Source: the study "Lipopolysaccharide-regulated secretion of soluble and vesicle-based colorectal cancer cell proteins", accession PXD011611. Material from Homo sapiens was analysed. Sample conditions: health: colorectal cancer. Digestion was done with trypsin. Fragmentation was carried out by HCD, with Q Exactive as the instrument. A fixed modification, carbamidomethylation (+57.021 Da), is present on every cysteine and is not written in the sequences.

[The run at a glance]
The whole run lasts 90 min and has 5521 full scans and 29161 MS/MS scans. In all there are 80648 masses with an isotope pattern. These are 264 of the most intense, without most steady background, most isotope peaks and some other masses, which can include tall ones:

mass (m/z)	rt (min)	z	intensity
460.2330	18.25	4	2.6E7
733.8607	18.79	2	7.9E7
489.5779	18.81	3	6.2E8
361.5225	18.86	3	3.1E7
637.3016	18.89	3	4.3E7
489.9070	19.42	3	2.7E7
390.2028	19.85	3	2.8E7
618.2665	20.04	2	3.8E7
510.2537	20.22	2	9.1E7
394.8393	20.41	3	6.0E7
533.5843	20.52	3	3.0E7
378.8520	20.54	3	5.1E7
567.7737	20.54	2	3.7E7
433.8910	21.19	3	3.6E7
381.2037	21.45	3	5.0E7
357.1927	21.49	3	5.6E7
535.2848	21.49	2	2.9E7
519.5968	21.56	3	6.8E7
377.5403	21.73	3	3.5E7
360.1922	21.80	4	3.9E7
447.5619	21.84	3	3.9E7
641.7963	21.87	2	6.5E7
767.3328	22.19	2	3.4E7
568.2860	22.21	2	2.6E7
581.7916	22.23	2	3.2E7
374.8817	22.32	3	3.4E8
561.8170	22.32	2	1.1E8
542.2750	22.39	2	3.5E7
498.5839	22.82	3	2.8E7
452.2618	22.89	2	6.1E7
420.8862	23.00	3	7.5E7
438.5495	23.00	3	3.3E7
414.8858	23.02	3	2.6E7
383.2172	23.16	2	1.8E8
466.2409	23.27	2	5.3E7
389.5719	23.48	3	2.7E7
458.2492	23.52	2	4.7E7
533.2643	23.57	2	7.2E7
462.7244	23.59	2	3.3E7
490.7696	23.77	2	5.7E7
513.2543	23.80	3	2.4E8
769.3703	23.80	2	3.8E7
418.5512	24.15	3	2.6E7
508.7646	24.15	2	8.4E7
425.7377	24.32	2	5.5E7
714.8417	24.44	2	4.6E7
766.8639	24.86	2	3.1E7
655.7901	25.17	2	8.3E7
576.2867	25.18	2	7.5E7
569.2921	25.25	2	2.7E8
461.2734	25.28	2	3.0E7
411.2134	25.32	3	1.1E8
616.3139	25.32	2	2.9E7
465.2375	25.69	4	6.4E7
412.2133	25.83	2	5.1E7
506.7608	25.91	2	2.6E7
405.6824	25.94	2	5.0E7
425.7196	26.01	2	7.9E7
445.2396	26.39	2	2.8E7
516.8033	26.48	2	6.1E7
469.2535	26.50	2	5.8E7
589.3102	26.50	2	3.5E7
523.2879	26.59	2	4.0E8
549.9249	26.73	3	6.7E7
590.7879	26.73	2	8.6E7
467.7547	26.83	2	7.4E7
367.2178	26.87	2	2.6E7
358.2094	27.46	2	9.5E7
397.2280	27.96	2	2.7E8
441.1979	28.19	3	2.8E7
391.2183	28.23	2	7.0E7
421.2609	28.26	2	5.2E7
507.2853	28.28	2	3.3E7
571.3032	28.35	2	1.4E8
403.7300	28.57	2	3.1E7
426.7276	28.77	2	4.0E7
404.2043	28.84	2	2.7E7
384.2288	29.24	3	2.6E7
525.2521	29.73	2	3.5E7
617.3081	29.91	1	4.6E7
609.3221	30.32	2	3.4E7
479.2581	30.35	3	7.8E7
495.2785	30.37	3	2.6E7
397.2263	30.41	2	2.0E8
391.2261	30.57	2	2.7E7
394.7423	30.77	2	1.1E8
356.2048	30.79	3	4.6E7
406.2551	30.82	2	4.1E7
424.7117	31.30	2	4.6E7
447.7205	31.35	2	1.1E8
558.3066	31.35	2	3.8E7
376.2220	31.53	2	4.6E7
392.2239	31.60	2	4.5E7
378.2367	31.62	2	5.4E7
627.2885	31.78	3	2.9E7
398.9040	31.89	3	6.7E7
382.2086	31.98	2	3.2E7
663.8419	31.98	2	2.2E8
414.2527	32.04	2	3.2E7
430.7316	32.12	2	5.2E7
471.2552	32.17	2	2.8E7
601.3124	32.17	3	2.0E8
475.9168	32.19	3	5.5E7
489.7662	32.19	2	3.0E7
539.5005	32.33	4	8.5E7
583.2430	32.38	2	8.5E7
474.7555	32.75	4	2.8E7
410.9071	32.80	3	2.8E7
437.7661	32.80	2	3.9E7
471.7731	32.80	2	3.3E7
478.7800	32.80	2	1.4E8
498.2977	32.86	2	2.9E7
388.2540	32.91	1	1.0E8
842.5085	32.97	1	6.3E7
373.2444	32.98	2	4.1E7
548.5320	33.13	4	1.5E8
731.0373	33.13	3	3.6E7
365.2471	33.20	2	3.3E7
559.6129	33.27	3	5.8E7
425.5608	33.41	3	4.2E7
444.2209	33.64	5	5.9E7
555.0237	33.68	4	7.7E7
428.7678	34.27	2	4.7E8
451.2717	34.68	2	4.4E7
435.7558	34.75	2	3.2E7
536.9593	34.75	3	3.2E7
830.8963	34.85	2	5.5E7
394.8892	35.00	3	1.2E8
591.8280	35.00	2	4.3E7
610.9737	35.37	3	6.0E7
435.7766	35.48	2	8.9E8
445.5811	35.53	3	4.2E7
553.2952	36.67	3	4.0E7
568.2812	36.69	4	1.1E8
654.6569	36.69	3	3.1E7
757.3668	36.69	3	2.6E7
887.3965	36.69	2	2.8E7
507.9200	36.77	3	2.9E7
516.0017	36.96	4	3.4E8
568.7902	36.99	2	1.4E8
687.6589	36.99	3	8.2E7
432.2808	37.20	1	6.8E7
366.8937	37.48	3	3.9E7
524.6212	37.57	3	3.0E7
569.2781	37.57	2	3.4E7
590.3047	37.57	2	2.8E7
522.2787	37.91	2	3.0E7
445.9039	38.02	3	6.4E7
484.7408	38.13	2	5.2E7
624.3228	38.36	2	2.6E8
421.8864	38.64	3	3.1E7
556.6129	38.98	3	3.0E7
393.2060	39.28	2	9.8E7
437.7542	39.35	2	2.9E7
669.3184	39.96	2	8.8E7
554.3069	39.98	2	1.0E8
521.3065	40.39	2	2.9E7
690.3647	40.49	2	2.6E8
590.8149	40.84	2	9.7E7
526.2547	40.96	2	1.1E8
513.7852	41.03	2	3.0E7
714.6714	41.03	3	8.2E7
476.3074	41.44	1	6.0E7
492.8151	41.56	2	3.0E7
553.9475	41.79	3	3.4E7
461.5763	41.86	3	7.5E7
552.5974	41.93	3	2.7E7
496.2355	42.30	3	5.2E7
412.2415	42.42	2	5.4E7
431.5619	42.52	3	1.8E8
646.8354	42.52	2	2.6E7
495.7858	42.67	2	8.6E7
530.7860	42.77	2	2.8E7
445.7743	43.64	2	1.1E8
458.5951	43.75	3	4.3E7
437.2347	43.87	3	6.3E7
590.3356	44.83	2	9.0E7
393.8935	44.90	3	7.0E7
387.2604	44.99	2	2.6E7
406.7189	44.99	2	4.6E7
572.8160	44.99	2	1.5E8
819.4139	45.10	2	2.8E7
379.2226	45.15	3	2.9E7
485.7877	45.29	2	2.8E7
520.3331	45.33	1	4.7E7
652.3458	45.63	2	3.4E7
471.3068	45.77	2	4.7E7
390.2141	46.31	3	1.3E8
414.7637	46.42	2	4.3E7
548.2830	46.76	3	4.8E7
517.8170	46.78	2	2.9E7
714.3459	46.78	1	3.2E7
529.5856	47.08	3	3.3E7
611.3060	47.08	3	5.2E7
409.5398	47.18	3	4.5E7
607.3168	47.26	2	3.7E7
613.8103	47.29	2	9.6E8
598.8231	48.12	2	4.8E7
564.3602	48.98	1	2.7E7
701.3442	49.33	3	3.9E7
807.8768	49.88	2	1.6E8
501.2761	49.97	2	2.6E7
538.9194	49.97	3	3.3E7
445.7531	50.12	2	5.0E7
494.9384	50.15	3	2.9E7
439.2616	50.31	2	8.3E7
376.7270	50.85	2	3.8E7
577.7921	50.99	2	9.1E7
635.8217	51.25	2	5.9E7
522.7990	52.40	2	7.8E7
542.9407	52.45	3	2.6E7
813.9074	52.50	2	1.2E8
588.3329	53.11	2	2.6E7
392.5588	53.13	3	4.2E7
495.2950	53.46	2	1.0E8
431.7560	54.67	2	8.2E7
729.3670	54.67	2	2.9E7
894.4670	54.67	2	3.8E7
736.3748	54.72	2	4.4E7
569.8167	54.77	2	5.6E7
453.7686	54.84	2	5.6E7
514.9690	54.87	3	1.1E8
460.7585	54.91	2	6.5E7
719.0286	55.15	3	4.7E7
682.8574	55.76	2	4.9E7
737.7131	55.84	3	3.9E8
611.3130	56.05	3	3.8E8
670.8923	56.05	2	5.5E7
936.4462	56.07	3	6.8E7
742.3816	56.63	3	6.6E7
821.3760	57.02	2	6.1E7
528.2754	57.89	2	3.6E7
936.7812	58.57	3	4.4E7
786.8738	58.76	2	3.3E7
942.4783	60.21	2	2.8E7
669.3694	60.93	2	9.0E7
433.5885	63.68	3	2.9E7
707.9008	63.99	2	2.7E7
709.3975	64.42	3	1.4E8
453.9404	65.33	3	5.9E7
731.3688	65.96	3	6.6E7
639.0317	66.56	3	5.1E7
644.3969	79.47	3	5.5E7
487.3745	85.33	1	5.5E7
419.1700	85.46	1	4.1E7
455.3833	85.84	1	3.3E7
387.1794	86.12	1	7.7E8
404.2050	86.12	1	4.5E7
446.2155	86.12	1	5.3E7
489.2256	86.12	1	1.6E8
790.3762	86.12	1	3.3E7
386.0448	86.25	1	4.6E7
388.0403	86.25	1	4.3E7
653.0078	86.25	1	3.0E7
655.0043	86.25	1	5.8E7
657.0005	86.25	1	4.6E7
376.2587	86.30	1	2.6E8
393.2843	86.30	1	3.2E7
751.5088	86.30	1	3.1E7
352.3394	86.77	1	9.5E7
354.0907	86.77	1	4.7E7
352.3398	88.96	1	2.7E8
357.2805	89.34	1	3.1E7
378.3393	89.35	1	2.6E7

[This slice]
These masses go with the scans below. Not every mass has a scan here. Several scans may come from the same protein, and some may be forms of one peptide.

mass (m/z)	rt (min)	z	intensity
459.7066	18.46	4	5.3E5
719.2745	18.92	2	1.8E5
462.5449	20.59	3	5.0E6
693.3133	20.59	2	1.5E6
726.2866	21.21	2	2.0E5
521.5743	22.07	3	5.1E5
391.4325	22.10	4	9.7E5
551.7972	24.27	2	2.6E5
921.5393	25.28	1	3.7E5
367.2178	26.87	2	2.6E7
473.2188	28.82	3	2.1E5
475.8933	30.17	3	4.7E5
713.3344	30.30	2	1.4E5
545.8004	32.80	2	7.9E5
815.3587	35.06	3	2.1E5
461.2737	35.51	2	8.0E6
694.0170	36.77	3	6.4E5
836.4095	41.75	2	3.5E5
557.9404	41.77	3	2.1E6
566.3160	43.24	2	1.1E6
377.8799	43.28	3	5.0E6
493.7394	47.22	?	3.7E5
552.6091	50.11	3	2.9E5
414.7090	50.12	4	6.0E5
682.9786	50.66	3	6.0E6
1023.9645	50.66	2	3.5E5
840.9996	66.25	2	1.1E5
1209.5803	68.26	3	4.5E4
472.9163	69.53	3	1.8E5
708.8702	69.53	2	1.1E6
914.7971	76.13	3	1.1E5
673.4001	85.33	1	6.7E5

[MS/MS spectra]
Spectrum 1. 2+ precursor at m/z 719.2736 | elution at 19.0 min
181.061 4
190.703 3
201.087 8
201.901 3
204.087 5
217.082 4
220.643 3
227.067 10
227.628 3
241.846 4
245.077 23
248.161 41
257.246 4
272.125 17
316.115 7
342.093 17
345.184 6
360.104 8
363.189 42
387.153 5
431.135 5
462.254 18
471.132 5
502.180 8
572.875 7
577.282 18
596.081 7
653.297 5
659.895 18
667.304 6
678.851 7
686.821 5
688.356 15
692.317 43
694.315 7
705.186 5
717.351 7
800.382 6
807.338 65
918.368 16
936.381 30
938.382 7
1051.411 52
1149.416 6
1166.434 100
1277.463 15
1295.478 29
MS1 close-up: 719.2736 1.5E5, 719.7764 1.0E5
Annotation: 248.161 y2, 363.189 y3, 462.254 y4, 577.282 y5, 692.317 y6, 807.338 y7, 936.381 y8, 1051.411 y9, 1166.434 y10, 1295.478 y11, 272.125 b3, 387.153 b4, 502.180 b5, 918.368 y8-H2O, 1149.416 y10-NH3, 1277.463 y11-H2O, 201.087 AE internal, 217.082 DT internal, 227.067 ED-H2O internal, 245.077 ED internal, 316.115 AED internal, 342.093 EDD-H2O internal, 360.104 EDD internal
Sequence: AAEDDEDDDVDTK, probability 0.90
Protein: Prothymosin alpha (PTMA, P06454)

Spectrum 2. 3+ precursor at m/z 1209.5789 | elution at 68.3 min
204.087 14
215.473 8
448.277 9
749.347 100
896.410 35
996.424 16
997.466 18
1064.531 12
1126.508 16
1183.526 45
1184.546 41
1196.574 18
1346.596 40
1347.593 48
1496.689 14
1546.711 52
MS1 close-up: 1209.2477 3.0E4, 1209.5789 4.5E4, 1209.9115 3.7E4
Annotation: 749.347 y6, 896.410 y7, 997.466 y8, 1126.508 y9, 1183.526 y10, 1346.596 y11, 1546.711 y13, 1347.593 y11 isotope
Sequence: VIKDFM[Oxidation]IQGGDITTGDGTGGVSIYGETFPDENFK isolated at M+2, probability 0.60
Protein: Peptidyl-prolyl cis-trans isomerase C (PPIC, P45877), if the peptide is right

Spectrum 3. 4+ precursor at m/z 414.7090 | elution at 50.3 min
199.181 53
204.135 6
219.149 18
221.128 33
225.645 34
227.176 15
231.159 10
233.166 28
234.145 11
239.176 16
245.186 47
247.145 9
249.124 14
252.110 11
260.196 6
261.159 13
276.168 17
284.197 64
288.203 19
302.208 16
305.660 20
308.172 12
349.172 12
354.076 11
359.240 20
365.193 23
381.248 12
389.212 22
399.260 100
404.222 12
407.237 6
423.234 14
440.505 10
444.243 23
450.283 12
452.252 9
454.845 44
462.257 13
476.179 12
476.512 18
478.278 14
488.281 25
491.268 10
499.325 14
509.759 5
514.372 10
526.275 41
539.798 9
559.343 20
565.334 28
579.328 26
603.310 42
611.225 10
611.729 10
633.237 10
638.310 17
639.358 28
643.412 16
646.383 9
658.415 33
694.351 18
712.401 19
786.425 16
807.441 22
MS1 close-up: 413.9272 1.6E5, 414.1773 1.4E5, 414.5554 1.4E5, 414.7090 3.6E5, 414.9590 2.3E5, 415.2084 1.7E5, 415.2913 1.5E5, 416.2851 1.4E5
Annotation: 204.135 y2, 389.212 y4, 526.275 y5, 639.358 y6, 786.425 y7, 444.243 y8++, 509.759 y9++, 308.172 b3, 365.193 b4, 478.278 b5, 638.310 b6
Sequence: GLHGICMTFLHNAGK, probability 0.99
Protein: Stanniocalcin-2 (STC2, O76061)
Another precursor seems to contribute: STFVLDEFKR (3+), giving 450.283 y3, 579.328 y4, 694.351 y5, 807.441 y6

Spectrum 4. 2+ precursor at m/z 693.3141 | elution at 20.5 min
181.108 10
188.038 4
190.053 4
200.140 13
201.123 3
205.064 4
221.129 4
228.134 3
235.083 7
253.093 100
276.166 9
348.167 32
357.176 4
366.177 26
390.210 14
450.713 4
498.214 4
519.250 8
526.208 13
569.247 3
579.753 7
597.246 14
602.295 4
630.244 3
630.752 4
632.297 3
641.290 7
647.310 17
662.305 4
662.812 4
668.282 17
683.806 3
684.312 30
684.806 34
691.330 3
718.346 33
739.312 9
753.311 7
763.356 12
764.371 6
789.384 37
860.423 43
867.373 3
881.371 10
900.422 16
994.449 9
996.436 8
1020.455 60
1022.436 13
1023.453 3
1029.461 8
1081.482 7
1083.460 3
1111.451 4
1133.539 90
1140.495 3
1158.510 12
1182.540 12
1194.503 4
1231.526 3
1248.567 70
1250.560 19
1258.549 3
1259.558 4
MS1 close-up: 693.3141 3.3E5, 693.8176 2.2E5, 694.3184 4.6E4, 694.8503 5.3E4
Annotation: 276.166 y2, 390.210 y3, 519.250 y4, 647.310 y5, 718.346 y6, 789.384 y7, 860.423 y8, 1020.455 y9, 1133.539 y10, 1248.567 y11, 253.093 b2, 366.177 b3, 526.208 b4, 597.246 b5, 668.282 b6, 739.312 b7, 867.373 b8, 1231.526 y11-NH3, 235.083 b2-H2O, 348.167 b3-H2O, 498.214 a4, 569.247 a5, 684.312 parent-H2O++, 684.806 parent-NH3++
Sequence: HDLCAAAQENTR, probability 0.99
Protein: Stanniocalcin-2 (STC2, O76061)

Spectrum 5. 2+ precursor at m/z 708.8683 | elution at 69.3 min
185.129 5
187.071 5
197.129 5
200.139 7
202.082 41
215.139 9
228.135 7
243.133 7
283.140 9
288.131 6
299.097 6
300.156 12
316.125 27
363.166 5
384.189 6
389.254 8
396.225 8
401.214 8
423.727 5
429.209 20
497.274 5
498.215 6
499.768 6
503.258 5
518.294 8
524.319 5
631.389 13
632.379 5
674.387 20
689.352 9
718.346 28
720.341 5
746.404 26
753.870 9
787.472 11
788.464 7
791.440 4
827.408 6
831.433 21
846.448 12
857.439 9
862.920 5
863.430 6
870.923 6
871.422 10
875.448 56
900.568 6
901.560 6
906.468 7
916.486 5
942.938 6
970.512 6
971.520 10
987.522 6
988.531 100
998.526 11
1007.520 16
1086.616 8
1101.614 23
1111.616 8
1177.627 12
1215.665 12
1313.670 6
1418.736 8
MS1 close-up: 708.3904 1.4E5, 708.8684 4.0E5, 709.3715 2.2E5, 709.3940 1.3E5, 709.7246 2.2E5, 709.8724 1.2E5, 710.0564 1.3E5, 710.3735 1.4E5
Annotation: 389.254 y3, 518.294 y4, 746.404 y6, 875.448 y7, 988.531 y8, 1101.614 y9, 1215.665 y10, 202.082 b2, 316.125 b3, 429.209 b4, 857.439 y7-H2O, 970.512 y8-H2O, 299.097 b3-NH3, 288.131 a3, 401.214 a4, 197.129 TL-H2O internal, 200.139 NI-CO internal, 215.139 TL internal, 228.135 NI internal, 243.133 LE internal
Sequence: NSNILEDLETLR, probability 0.99
Protein: Coatomer subunit delta (ARCN1, P48444)

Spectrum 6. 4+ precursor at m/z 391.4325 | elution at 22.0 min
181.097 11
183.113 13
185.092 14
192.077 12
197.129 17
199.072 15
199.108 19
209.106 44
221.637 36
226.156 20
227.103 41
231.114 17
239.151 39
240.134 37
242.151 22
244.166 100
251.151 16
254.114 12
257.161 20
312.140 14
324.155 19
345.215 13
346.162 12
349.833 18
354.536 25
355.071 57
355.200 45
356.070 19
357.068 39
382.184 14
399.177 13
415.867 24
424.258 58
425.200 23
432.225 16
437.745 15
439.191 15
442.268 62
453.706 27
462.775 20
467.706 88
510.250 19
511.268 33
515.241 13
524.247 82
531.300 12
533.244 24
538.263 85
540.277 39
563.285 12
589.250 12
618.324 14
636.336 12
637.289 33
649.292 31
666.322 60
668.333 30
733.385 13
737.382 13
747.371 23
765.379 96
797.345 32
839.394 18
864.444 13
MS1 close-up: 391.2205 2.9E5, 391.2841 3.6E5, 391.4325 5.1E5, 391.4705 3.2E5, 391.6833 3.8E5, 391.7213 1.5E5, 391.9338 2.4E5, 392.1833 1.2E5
Annotation: 209.106 b2, 346.162 b3, 797.345 b8, 399.177 b8++, 467.706 b9++, 312.140 b9+++, 524.247 b10++, 349.833 b10+++, 382.184 b11+++, 637.289 b12++, 425.200 b12+++, 515.241 b10-H2O++, 324.155 PEP internal
Sequence: AHHGEAGHHLPEPSS, probability 0.95
Protein: Stanniocalcin-2 (STC2, O76061)

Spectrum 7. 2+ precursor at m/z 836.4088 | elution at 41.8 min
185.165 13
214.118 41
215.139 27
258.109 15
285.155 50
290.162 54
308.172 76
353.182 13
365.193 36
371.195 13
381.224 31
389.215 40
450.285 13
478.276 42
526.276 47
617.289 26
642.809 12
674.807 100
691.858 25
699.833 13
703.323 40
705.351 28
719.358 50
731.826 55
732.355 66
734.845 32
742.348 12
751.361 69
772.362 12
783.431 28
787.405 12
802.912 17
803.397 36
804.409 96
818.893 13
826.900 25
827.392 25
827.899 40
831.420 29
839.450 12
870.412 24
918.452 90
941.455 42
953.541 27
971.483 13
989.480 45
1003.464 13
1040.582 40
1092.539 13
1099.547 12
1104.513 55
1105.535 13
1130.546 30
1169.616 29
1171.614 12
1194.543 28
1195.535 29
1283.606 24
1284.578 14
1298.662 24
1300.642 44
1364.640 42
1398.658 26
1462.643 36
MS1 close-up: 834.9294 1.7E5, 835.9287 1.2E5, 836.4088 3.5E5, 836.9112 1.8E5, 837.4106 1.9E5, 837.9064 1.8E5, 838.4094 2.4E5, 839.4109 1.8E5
Relative to scan 3, this peptide measures about 16.00 Da heavier. The peaks in common include scan 3's b3, b4, b5, y4 and y5.
Annotation: 389.215 y4, 526.276 y5, 1194.543 y10, 1364.640 y12, 751.361 y13++, 308.172 b3, 365.193 b4, 478.276 b5, 1283.606 b11, 734.845 b13++, 1130.546 y10-CH4SO, 1300.642 y12-CH4SO, 719.358 y13-CH4SO++, 742.348 y13-H2O++, 290.162 b3-H2O, 450.285 a5, 804.409 parent-CH4SO++, 827.899 parent-NH3++
Sequence: GLHGICM[Oxidation]TFLHNAGK, probability 0.99
Protein: Stanniocalcin-2 (STC2, O76061)

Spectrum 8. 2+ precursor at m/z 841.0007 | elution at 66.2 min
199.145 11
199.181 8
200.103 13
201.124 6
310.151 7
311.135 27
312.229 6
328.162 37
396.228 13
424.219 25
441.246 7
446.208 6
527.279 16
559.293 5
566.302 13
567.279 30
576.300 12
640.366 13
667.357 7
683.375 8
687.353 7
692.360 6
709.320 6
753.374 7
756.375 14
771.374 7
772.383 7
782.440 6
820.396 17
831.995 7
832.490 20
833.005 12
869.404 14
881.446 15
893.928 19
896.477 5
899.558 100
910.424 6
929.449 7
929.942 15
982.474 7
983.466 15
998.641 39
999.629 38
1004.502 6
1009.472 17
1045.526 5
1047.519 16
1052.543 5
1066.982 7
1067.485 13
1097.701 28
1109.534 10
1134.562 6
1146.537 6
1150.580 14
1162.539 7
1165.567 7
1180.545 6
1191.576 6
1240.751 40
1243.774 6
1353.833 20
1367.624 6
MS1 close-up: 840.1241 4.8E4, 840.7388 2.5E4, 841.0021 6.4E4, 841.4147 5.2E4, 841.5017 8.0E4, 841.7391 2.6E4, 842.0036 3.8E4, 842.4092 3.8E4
Annotation: 899.558 y9, 1097.701 y11, 1240.751 y12, 1353.833 y13, 200.103 b2, 328.162 b3, 441.246 b4, 683.375 b6, 782.440 b7, 310.151 b3-H2O, 311.135 b3-NH3, 424.219 b4-NH3, 567.279 b5-NH3, 831.995 parent-H2O++, 832.490 parent-NH3++, 199.145 VV internal, 527.279 PSASAL internal
Sequence: QAQIE[Methyl]VVPSASALIIK, probability 0.40
Protein: Large ribosomal subunit protein uL11 (RPL12, P30050), if the peptide is right

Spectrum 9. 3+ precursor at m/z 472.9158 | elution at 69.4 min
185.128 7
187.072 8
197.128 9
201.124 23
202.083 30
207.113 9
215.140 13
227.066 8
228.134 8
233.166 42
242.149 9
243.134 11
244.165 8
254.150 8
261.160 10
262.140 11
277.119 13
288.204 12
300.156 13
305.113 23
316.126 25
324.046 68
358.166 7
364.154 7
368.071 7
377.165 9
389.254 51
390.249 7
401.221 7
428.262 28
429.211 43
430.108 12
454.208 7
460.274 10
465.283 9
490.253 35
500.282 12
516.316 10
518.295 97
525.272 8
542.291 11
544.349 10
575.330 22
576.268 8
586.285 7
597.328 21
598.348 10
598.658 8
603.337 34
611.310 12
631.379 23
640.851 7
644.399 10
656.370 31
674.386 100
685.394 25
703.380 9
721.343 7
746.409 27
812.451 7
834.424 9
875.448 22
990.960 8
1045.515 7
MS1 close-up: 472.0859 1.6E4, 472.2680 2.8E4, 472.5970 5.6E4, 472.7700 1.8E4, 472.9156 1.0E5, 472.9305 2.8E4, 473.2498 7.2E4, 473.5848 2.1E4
Same neutral mass as scan 5, in a different charge state and at about the same time. The peaks in common include that scan's b2, b3, b4, y3, y4, y6 and y7.
Annotation: 288.204 y2, 389.254 y3, 518.295 y4, 631.379 y5, 746.409 y6, 875.448 y7, 202.083 b2, 316.126 b3, 429.211 b4, 542.291 b5, 500.282 y4-H2O, 525.272 b5-NH3
Sequence: NSNILEDLETLR, probability 0.99
Protein: Coatomer subunit delta (ARCN1, P48444)

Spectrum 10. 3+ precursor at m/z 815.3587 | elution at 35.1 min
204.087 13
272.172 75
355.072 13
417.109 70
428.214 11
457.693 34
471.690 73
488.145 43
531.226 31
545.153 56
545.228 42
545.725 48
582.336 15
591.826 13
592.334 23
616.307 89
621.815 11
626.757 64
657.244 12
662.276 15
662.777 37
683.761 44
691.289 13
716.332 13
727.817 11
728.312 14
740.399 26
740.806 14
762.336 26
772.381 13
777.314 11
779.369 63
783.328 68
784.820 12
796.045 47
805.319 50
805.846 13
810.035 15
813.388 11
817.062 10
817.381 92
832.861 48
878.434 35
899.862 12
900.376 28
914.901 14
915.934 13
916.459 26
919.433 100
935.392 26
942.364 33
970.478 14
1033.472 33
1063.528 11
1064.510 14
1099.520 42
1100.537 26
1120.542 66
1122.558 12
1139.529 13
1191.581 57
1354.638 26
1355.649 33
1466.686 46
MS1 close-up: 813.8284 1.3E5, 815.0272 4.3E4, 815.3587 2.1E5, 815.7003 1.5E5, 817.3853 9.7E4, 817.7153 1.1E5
Annotation: 616.307 y6, 779.369 y7, 878.434 y8, 1063.528 y10, 1120.542 y11, 1191.581 y12, 1354.638 y13, 805.319 b6, 942.364 b7, 471.690 b7++, 545.228 b8++, 626.757 b9++, 662.276 b10++, 783.328 b13++, 832.861 b14++, 762.336 y7-NH3, 545.725 b8++ isotope, 662.777 b10++ isotope, 1355.649 y13 isotope
Sequence: TREEECHFYAGGQVYPGEASR isolated at M+1, probability 0.90
Protein: Peroxiredoxin-4 (PRDX4, Q13162)

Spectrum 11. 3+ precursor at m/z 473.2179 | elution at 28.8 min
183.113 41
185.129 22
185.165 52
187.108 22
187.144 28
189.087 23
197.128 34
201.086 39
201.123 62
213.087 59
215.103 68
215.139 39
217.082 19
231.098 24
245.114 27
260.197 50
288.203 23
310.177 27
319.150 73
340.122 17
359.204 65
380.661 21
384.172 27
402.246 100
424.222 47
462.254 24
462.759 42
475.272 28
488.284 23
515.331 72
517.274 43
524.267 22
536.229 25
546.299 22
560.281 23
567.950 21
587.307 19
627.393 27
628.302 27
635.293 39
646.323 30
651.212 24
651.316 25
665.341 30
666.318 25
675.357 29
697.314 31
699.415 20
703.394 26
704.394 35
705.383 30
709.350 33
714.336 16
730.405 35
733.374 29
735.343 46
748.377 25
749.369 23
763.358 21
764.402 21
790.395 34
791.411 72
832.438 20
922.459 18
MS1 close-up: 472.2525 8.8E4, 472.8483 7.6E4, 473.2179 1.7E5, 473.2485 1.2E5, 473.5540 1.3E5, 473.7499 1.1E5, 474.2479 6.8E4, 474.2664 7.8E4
Annotation: 288.203 y2, 402.246 y3, 515.331 y4, 675.357 y5, 790.395 y6, 384.172 b3
Sequence: VHM[Oxidation]PM[Oxidation]DCINIR, probability 0.90
Protein: Pleckstrin homology domain-containing family B member 2 (PLEKHB2, Q96CS7)

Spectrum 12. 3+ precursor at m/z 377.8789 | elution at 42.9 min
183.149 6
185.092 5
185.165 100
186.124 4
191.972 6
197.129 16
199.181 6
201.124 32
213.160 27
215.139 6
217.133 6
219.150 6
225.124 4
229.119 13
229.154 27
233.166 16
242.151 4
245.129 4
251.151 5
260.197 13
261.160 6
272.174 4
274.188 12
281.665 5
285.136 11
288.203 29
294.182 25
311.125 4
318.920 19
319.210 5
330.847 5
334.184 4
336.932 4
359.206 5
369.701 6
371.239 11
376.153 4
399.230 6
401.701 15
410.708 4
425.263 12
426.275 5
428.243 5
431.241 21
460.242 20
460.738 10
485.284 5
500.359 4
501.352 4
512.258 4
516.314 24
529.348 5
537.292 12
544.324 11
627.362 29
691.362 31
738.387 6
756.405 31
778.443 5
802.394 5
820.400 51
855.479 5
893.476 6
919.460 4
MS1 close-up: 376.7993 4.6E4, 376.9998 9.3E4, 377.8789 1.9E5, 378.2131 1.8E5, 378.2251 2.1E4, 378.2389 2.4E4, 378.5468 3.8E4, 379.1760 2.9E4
Annotation: 294.182 y2, 431.241 y3, 544.324 y4, 691.362 y5, 820.400 y6, 410.708 y6++, 460.242 y7++, 213.160 b2, 627.362 y5-CH4SO, 756.405 y6-CH4SO, 802.394 y6-H2O, 401.701 y6-H2O++, 855.479 y7-CH4SO, 428.243 y7-CH4SO++, 185.165 a2, 376.153 VEM[Oxidation] internal
Sequence: VIVEM[Oxidation]IHFK, probability 0.99
Protein: Stanniocalcin-2 (STC2, O76061)

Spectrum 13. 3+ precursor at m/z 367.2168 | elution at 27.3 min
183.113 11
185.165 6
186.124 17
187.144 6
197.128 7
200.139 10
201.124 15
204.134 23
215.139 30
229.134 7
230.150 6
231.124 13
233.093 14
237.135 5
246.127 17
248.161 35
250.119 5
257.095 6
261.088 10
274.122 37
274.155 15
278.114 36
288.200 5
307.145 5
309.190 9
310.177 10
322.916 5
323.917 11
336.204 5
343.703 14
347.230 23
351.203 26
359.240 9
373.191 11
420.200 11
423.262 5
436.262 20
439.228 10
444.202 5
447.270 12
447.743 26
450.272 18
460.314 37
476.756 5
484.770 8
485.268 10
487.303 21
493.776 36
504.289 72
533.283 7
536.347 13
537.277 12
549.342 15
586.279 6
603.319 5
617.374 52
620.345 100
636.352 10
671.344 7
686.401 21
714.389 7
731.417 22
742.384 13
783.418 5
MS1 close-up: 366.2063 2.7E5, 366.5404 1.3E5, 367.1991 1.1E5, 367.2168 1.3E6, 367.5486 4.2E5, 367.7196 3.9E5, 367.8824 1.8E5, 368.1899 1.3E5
Annotation: no assignments
Sequence: no confident match

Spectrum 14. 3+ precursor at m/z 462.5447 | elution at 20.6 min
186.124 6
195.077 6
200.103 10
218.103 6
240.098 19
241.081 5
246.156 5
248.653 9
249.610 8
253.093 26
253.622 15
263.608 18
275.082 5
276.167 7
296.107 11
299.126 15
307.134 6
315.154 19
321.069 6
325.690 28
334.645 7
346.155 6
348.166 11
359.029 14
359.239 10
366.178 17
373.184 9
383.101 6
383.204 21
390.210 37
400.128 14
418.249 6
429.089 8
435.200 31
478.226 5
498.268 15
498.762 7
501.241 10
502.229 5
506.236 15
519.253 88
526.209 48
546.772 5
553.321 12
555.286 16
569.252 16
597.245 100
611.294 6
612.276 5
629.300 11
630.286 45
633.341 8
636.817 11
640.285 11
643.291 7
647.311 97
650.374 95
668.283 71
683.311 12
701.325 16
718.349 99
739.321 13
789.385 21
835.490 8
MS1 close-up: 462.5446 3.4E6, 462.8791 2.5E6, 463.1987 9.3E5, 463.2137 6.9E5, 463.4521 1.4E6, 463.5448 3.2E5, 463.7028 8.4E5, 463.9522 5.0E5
Same neutral mass as scan 4, in a different charge state and at about the same time. Shared peaks include that scan's b6, b7, y2, y3, y4, y5, y6 and y7.
Annotation: 276.167 y2, 390.210 y3, 519.253 y4, 647.311 y5, 718.349 y6, 789.385 y7, 253.093 b2, 366.178 b3, 526.209 b4, 263.608 b4++, 597.245 b5, 299.126 b5++, 668.283 b6, 334.645 b6++, 739.321 b7, 373.184 y3-NH3, 501.241 y4-H2O, 502.229 y4-NH3, 629.300 y5-H2O, 630.286 y5-NH3, 315.154 y5-H2O++, 701.325 y6-NH3, 348.166 b3-H2O, 569.252 a5, 640.285 a6, 200.103 AQ internal
Sequence: HDLCAAAQENTR, probability 0.99
Protein: Stanniocalcin-2 (STC2, O76061)

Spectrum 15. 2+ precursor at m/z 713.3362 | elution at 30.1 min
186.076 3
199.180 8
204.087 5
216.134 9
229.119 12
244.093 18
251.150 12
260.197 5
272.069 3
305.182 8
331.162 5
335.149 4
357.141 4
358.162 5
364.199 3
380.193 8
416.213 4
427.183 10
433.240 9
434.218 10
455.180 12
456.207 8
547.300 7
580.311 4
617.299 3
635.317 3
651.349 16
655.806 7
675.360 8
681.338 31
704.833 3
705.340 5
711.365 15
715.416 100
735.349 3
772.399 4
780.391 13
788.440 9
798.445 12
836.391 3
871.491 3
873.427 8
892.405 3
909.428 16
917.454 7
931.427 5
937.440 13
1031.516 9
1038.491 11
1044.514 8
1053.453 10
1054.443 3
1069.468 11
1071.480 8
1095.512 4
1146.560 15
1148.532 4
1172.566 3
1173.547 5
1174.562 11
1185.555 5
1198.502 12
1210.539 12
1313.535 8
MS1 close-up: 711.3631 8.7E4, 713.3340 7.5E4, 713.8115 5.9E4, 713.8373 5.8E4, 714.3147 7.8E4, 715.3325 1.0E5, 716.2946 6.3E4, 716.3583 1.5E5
Annotation: 335.149 y2, 434.218 y3, 547.300 y4, 675.360 y5, 788.440 y6, 1095.512 y8, 1210.539 y9, 216.134 b2, 331.162 b3, 1031.516 y8-CH4SO, 681.338 parent-CH4SO++
Sequence: SKDCM[Oxidation]LQIVCR, probability 0.90
Protein: Pleckstrin homology domain-containing family B member 2 (PLEKHB2, Q96CS7)
Another precursor seems to contribute: LDECEEAFQGTK (2+), giving 229.119 b2, 305.182 y3, 358.162 b3, 433.240 y4, 580.311 y5, 651.349 y6, 780.391 y7, 909.428 y8, 1069.468 y9, 1198.502 y10, 1313.535 y11

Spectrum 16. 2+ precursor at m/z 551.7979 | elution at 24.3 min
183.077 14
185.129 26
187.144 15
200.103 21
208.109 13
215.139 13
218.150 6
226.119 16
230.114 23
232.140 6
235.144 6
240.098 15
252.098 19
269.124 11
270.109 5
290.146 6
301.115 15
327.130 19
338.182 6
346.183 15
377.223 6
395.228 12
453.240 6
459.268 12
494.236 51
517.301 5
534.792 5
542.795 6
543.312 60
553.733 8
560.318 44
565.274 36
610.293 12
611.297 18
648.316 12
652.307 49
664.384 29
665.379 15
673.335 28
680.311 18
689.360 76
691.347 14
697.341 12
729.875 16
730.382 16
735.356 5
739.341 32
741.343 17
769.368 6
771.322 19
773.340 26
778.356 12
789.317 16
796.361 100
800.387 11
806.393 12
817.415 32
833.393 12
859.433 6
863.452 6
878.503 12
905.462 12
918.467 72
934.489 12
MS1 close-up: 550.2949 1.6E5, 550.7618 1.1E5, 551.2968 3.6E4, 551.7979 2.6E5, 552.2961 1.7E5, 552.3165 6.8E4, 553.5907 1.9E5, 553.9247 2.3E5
Annotation: 232.140 y2, 346.183 y3, 459.268 y4, 560.318 y5, 689.360 y6, 817.415 y7, 918.467 y8, 185.129 b2, 800.387 y7-NH3, 542.795 parent-H2O++
Sequence: AITQETINGR, probability 0.99
Protein: Keratin, type I cytoskeletal 23 (KRT23, Q9C075) (or a close relative), a common contaminant

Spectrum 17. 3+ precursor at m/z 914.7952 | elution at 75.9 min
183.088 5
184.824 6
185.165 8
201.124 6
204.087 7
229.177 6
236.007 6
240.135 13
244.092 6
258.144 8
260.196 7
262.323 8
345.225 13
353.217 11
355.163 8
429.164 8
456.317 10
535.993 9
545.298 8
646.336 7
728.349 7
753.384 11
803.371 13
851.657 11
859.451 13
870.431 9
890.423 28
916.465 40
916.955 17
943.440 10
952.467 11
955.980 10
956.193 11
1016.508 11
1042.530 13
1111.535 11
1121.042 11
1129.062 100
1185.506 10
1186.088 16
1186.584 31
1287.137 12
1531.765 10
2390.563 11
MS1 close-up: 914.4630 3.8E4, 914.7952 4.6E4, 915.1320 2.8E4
Annotation: 345.225 y3, 890.423 y8, 1129.062 y19++, 1186.088 y20++, 258.144 b3, 240.135 b3-H2O, 353.217 b4-H2O, 355.163 PEQ internal, 1186.584 y20++ isotope
Sequence: GISLNPEQWSQLKEQISDIDDAVR isolated at M+1, probability 0.30 / GISLNPEQWSQ[Deamidated]LKEQISDIDDAVR, probability 0.10 / GISLNPEQWSQLKEQ[Deamidated]ISDIDDAVR, probability 0.10 / GISLN[Deamidated]PEQWSQLKEQISDIDDAVR, probability 0.05
Protein: Activated RNA polymerase II transcriptional coactivator p15 (SUB1, P53999), if the peptide is right

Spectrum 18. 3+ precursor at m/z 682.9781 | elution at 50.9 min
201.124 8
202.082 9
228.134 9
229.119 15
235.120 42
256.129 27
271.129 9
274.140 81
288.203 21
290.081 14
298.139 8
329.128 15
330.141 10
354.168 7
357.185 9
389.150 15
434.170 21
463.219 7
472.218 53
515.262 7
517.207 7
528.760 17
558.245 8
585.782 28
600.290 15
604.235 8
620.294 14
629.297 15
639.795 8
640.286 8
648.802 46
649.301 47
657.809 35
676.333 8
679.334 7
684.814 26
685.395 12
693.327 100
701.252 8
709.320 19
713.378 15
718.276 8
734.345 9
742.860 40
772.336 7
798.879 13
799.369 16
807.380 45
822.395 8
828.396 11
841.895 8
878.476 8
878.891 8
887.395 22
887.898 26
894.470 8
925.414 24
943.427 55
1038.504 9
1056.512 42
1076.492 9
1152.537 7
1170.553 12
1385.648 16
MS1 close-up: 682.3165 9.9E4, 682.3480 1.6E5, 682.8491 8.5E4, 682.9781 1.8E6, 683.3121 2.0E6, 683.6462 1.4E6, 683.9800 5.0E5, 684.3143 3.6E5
Annotation: 274.140 y3, 434.170 y4, 235.120 b2, 600.290 b5, 713.378 b6, 828.396 b7, 943.427 b8, 472.218 b8++, 1056.512 b9, 528.760 b9++, 1170.553 b10, 585.782 b10++, 629.297 b11++, 657.809 b12++, 1385.648 b13, 693.327 b13++, 742.860 b14++, 807.380 b15++, 887.395 b16++, 256.129 y3-H2O, 772.336 y8-H2O, 354.168 b3-H2O, 925.414 b8-H2O, 1038.504 b9-H2O, 1152.537 b10-H2O, 620.294 b11-H2O++, 648.802 b12-H2O++, 649.301 b12-NH3++, 684.814 b13-NH3++, 734.345 b14-NH3++, 878.891 b16-NH3++, 201.124 DI-CO internal, 202.082 NS internal, 228.134 IN internal, 229.119 DI internal, 290.081 EC internal, 329.128 CPA internal, 330.141 NSGA internal, 389.150 VEC internal, 887.898 b16++ isotope
Sequence: HPHDIIDDINSGAVECPAS, probability 0.99
Protein: Large ribosomal subunit protein uL11 (RPL12, P30050)

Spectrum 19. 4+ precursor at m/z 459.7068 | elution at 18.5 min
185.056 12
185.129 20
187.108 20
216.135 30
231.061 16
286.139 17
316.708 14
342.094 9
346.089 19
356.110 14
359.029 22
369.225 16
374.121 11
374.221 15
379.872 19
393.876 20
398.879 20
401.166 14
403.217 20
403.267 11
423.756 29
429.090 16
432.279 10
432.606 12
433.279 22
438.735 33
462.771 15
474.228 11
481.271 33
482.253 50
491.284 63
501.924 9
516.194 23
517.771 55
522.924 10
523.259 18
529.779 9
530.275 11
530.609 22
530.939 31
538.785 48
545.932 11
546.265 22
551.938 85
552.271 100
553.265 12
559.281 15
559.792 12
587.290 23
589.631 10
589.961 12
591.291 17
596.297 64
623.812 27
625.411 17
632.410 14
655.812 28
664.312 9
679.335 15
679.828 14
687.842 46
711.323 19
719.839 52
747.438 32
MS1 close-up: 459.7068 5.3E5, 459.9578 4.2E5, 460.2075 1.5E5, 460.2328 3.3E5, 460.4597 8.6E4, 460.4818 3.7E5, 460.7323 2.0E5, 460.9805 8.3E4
Annotation: 403.267 y3, 632.410 y5, 316.708 y5++, 747.438 y6, 374.221 y6++, 423.756 y7++, 481.271 y8++, 538.785 y9++, 596.297 y10++, 286.139 b3, 401.166 b4, 516.194 b5, 529.779 y9-H2O++, 530.275 y9-NH3++, 587.290 y10-H2O++, 346.089 DDD internal, 356.110 E[Methyl]DD-H2O internal, 374.121 E[Methyl]DD internal
Sequence: AAE[Methyl]DDEDDDVDTKKQK, probability 0.75
Protein: Prothymosin alpha (PTMA, P06454), if the peptide is right

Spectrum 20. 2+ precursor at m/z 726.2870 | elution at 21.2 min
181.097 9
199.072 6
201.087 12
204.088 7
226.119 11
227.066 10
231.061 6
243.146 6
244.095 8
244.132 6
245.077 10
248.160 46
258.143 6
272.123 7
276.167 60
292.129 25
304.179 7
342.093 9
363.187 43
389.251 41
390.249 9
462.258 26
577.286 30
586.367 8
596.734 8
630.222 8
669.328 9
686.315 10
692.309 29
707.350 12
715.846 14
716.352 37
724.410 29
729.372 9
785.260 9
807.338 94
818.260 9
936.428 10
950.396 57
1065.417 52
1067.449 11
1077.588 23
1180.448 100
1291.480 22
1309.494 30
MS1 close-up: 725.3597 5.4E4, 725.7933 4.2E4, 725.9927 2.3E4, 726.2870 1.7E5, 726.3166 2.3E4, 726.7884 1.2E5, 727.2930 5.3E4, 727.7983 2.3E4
Relative to scan 1, this peptide measures about 14.03 Da heavier. Recurring here: scan 1's b3, y2, y3, y4, y5, y6 and y7. Moved by the same mass: scan 1's y8 to 950.396, y9 to 1065.417, y10 to 1180.448, y11 to 1309.494.
Annotation: 248.160 y2, 363.187 y3, 462.258 y4, 577.286 y5, 692.309 y6, 807.338 y7, 950.396 y8, 1065.417 y9, 1180.448 y10, 1309.494 y11, 272.123 b3, 1291.480 y11-H2O, 244.132 a3, 201.087 AE internal, 227.066 ED-H2O internal, 231.061 DD internal, 245.077 ED internal
Sequence: AAEDDE[Methyl]DDDVDTK, probability 0.90
Protein: Prothymosin alpha (PTMA, P06454)

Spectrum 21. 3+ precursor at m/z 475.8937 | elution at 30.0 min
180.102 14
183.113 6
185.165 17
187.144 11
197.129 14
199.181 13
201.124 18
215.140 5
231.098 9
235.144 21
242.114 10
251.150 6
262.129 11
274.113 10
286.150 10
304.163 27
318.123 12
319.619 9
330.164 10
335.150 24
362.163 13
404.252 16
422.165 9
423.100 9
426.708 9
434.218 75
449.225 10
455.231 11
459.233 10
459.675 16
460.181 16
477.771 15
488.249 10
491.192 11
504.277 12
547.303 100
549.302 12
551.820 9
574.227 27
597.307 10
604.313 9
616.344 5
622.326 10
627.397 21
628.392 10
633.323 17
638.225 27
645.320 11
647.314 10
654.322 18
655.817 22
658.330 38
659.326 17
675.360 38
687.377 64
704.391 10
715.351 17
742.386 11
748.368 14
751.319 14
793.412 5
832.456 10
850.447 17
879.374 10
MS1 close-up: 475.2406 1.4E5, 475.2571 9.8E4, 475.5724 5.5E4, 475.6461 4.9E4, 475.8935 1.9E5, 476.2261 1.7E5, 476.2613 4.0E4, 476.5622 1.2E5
The same neutral mass as scan 15, in a different charge state and at about the same time. Shared peaks include that scan's y2, y3, y4 and y5.
Annotation: 335.150 y2, 434.218 y3, 547.303 y4, 675.360 y5, 491.192 b4, 638.225 b5, 319.619 b5++, 751.319 b6, 879.374 b7, 318.123 y2-NH3, 658.330 y5-NH3, 574.227 b5-CH4SO, 423.100 DCM[Oxidation] internal
Sequence: SKDCM[Oxidation]LQIVCR, probability 0.99
Protein: Pleckstrin homology domain-containing family B member 2 (PLEKHB2, Q96CS7)

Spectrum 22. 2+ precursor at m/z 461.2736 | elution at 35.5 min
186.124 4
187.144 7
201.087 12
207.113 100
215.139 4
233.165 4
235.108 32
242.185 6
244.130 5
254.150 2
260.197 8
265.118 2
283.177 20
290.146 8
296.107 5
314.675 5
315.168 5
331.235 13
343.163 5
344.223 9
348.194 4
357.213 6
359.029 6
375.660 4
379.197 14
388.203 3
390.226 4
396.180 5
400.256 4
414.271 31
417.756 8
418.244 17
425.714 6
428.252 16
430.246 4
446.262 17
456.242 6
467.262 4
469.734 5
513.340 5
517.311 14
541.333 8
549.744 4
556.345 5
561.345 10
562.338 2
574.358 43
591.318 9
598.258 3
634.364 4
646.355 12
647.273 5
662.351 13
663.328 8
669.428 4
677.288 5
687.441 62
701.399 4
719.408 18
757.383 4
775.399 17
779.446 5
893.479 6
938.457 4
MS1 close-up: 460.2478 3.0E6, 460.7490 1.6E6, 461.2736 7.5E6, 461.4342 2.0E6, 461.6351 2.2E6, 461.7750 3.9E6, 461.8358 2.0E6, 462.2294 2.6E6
Annotation: 260.197 y2, 331.235 y3, 446.262 y4, 574.358 y5, 687.441 y6, 344.223 y6++, 417.756 y7++, 235.108 b2, 348.194 b3, 591.318 b5, 662.351 b6, 242.185 y2-H2O, 428.252 y4-H2O, 556.345 y5-H2O, 669.428 y6-H2O, 207.113 a2, 244.130 KD internal, 315.168 KDA internal, 357.213 IKD internal
Sequence: SFIKDALK, probability 0.99
Protein: Stanniocalcin-2 (STC2, O76061)
Another precursor seems to contribute: LTGIKHELQANCYEEVKDR (5+), giving 215.139 b2, 290.146 y2, 418.244 y3, 513.340 b5, 517.311 y4, 646.355 y5, 775.399 y6, 779.446 b7, 938.457 y7

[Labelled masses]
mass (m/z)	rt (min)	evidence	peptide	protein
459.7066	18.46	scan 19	AAE[Methyl]DDEDDDVDTKKQK (uncertain)	PTMA, if the peptide is right
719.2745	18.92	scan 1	AAEDDEDDDVDTK	PTMA
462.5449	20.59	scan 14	HDLCAAAQENTR	STC2
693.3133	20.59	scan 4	HDLCAAAQENTR	STC2
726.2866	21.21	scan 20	AAEDDE[Methyl]DDDVDTK	PTMA
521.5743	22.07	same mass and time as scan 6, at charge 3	AHHGEAGHHLPEPSS	STC2
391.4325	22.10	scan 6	AHHGEAGHHLPEPSS	STC2
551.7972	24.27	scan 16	AITQETINGR	KRT23 (or a close relative), a contaminant
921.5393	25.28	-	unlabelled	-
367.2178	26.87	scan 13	unlabelled	-
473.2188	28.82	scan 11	VHM[Oxidation]PM[Oxidation]DCINIR	PLEKHB2
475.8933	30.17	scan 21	SKDCM[Oxidation]LQIVCR	PLEKHB2
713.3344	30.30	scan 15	SKDCM[Oxidation]LQIVCR	PLEKHB2
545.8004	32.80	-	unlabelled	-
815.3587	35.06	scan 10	TREEECHFYAGGQVYPGEASR isolated at M+1	PRDX4
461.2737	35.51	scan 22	SFIKDALK	STC2
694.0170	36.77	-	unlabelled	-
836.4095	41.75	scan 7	GLHGICM[Oxidation]TFLHNAGK	STC2
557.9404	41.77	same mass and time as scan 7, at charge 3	GLHGICM[Oxidation]TFLHNAGK	STC2
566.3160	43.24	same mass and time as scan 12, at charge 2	VIVEM[Oxidation]IHFK	STC2
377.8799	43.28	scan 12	VIVEM[Oxidation]IHFK	STC2
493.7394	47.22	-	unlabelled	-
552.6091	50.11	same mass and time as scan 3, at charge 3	GLHGICMTFLHNAGK	STC2
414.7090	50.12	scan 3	GLHGICMTFLHNAGK	STC2
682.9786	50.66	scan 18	HPHDIIDDINSGAVECPAS	RPL12
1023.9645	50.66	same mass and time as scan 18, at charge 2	HPHDIIDDINSGAVECPAS	RPL12
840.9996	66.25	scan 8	QAQIE[Methyl]VVPSASALIIK (only a guess)	RPL12, if the peptide is right
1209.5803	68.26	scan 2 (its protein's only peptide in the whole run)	VIKDFM[Oxidation]IQGGDITTGDGTGGVSIYGETFPDENFK isolated at M+2 (uncertain)	PPIC, if the peptide is right (rests on one peptide)
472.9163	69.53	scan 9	NSNILEDLETLR	ARCN1
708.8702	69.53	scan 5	NSNILEDLETLR	ARCN1
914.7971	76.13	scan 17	GISLNPEQWSQLKEQISDIDDAVR isolated at M+1 (only a guess)	SUB1, if the peptide is right
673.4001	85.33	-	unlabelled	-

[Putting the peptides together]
- Scans 3, 4, 6, 7, 12, 14 and 22: 5 peptides of Stanniocalcin-2 (STC2, O76061). These scans cover residues 80-94, 101-108, 143-163 and 237-251 of its 302 residues.
- Scans 11, 15 and 21: 2 peptides of Pleckstrin homology domain-containing family B member 2 (PLEKHB2, Q96CS7). These scans cover residues 47-57 and 72-82 of its 222 residues.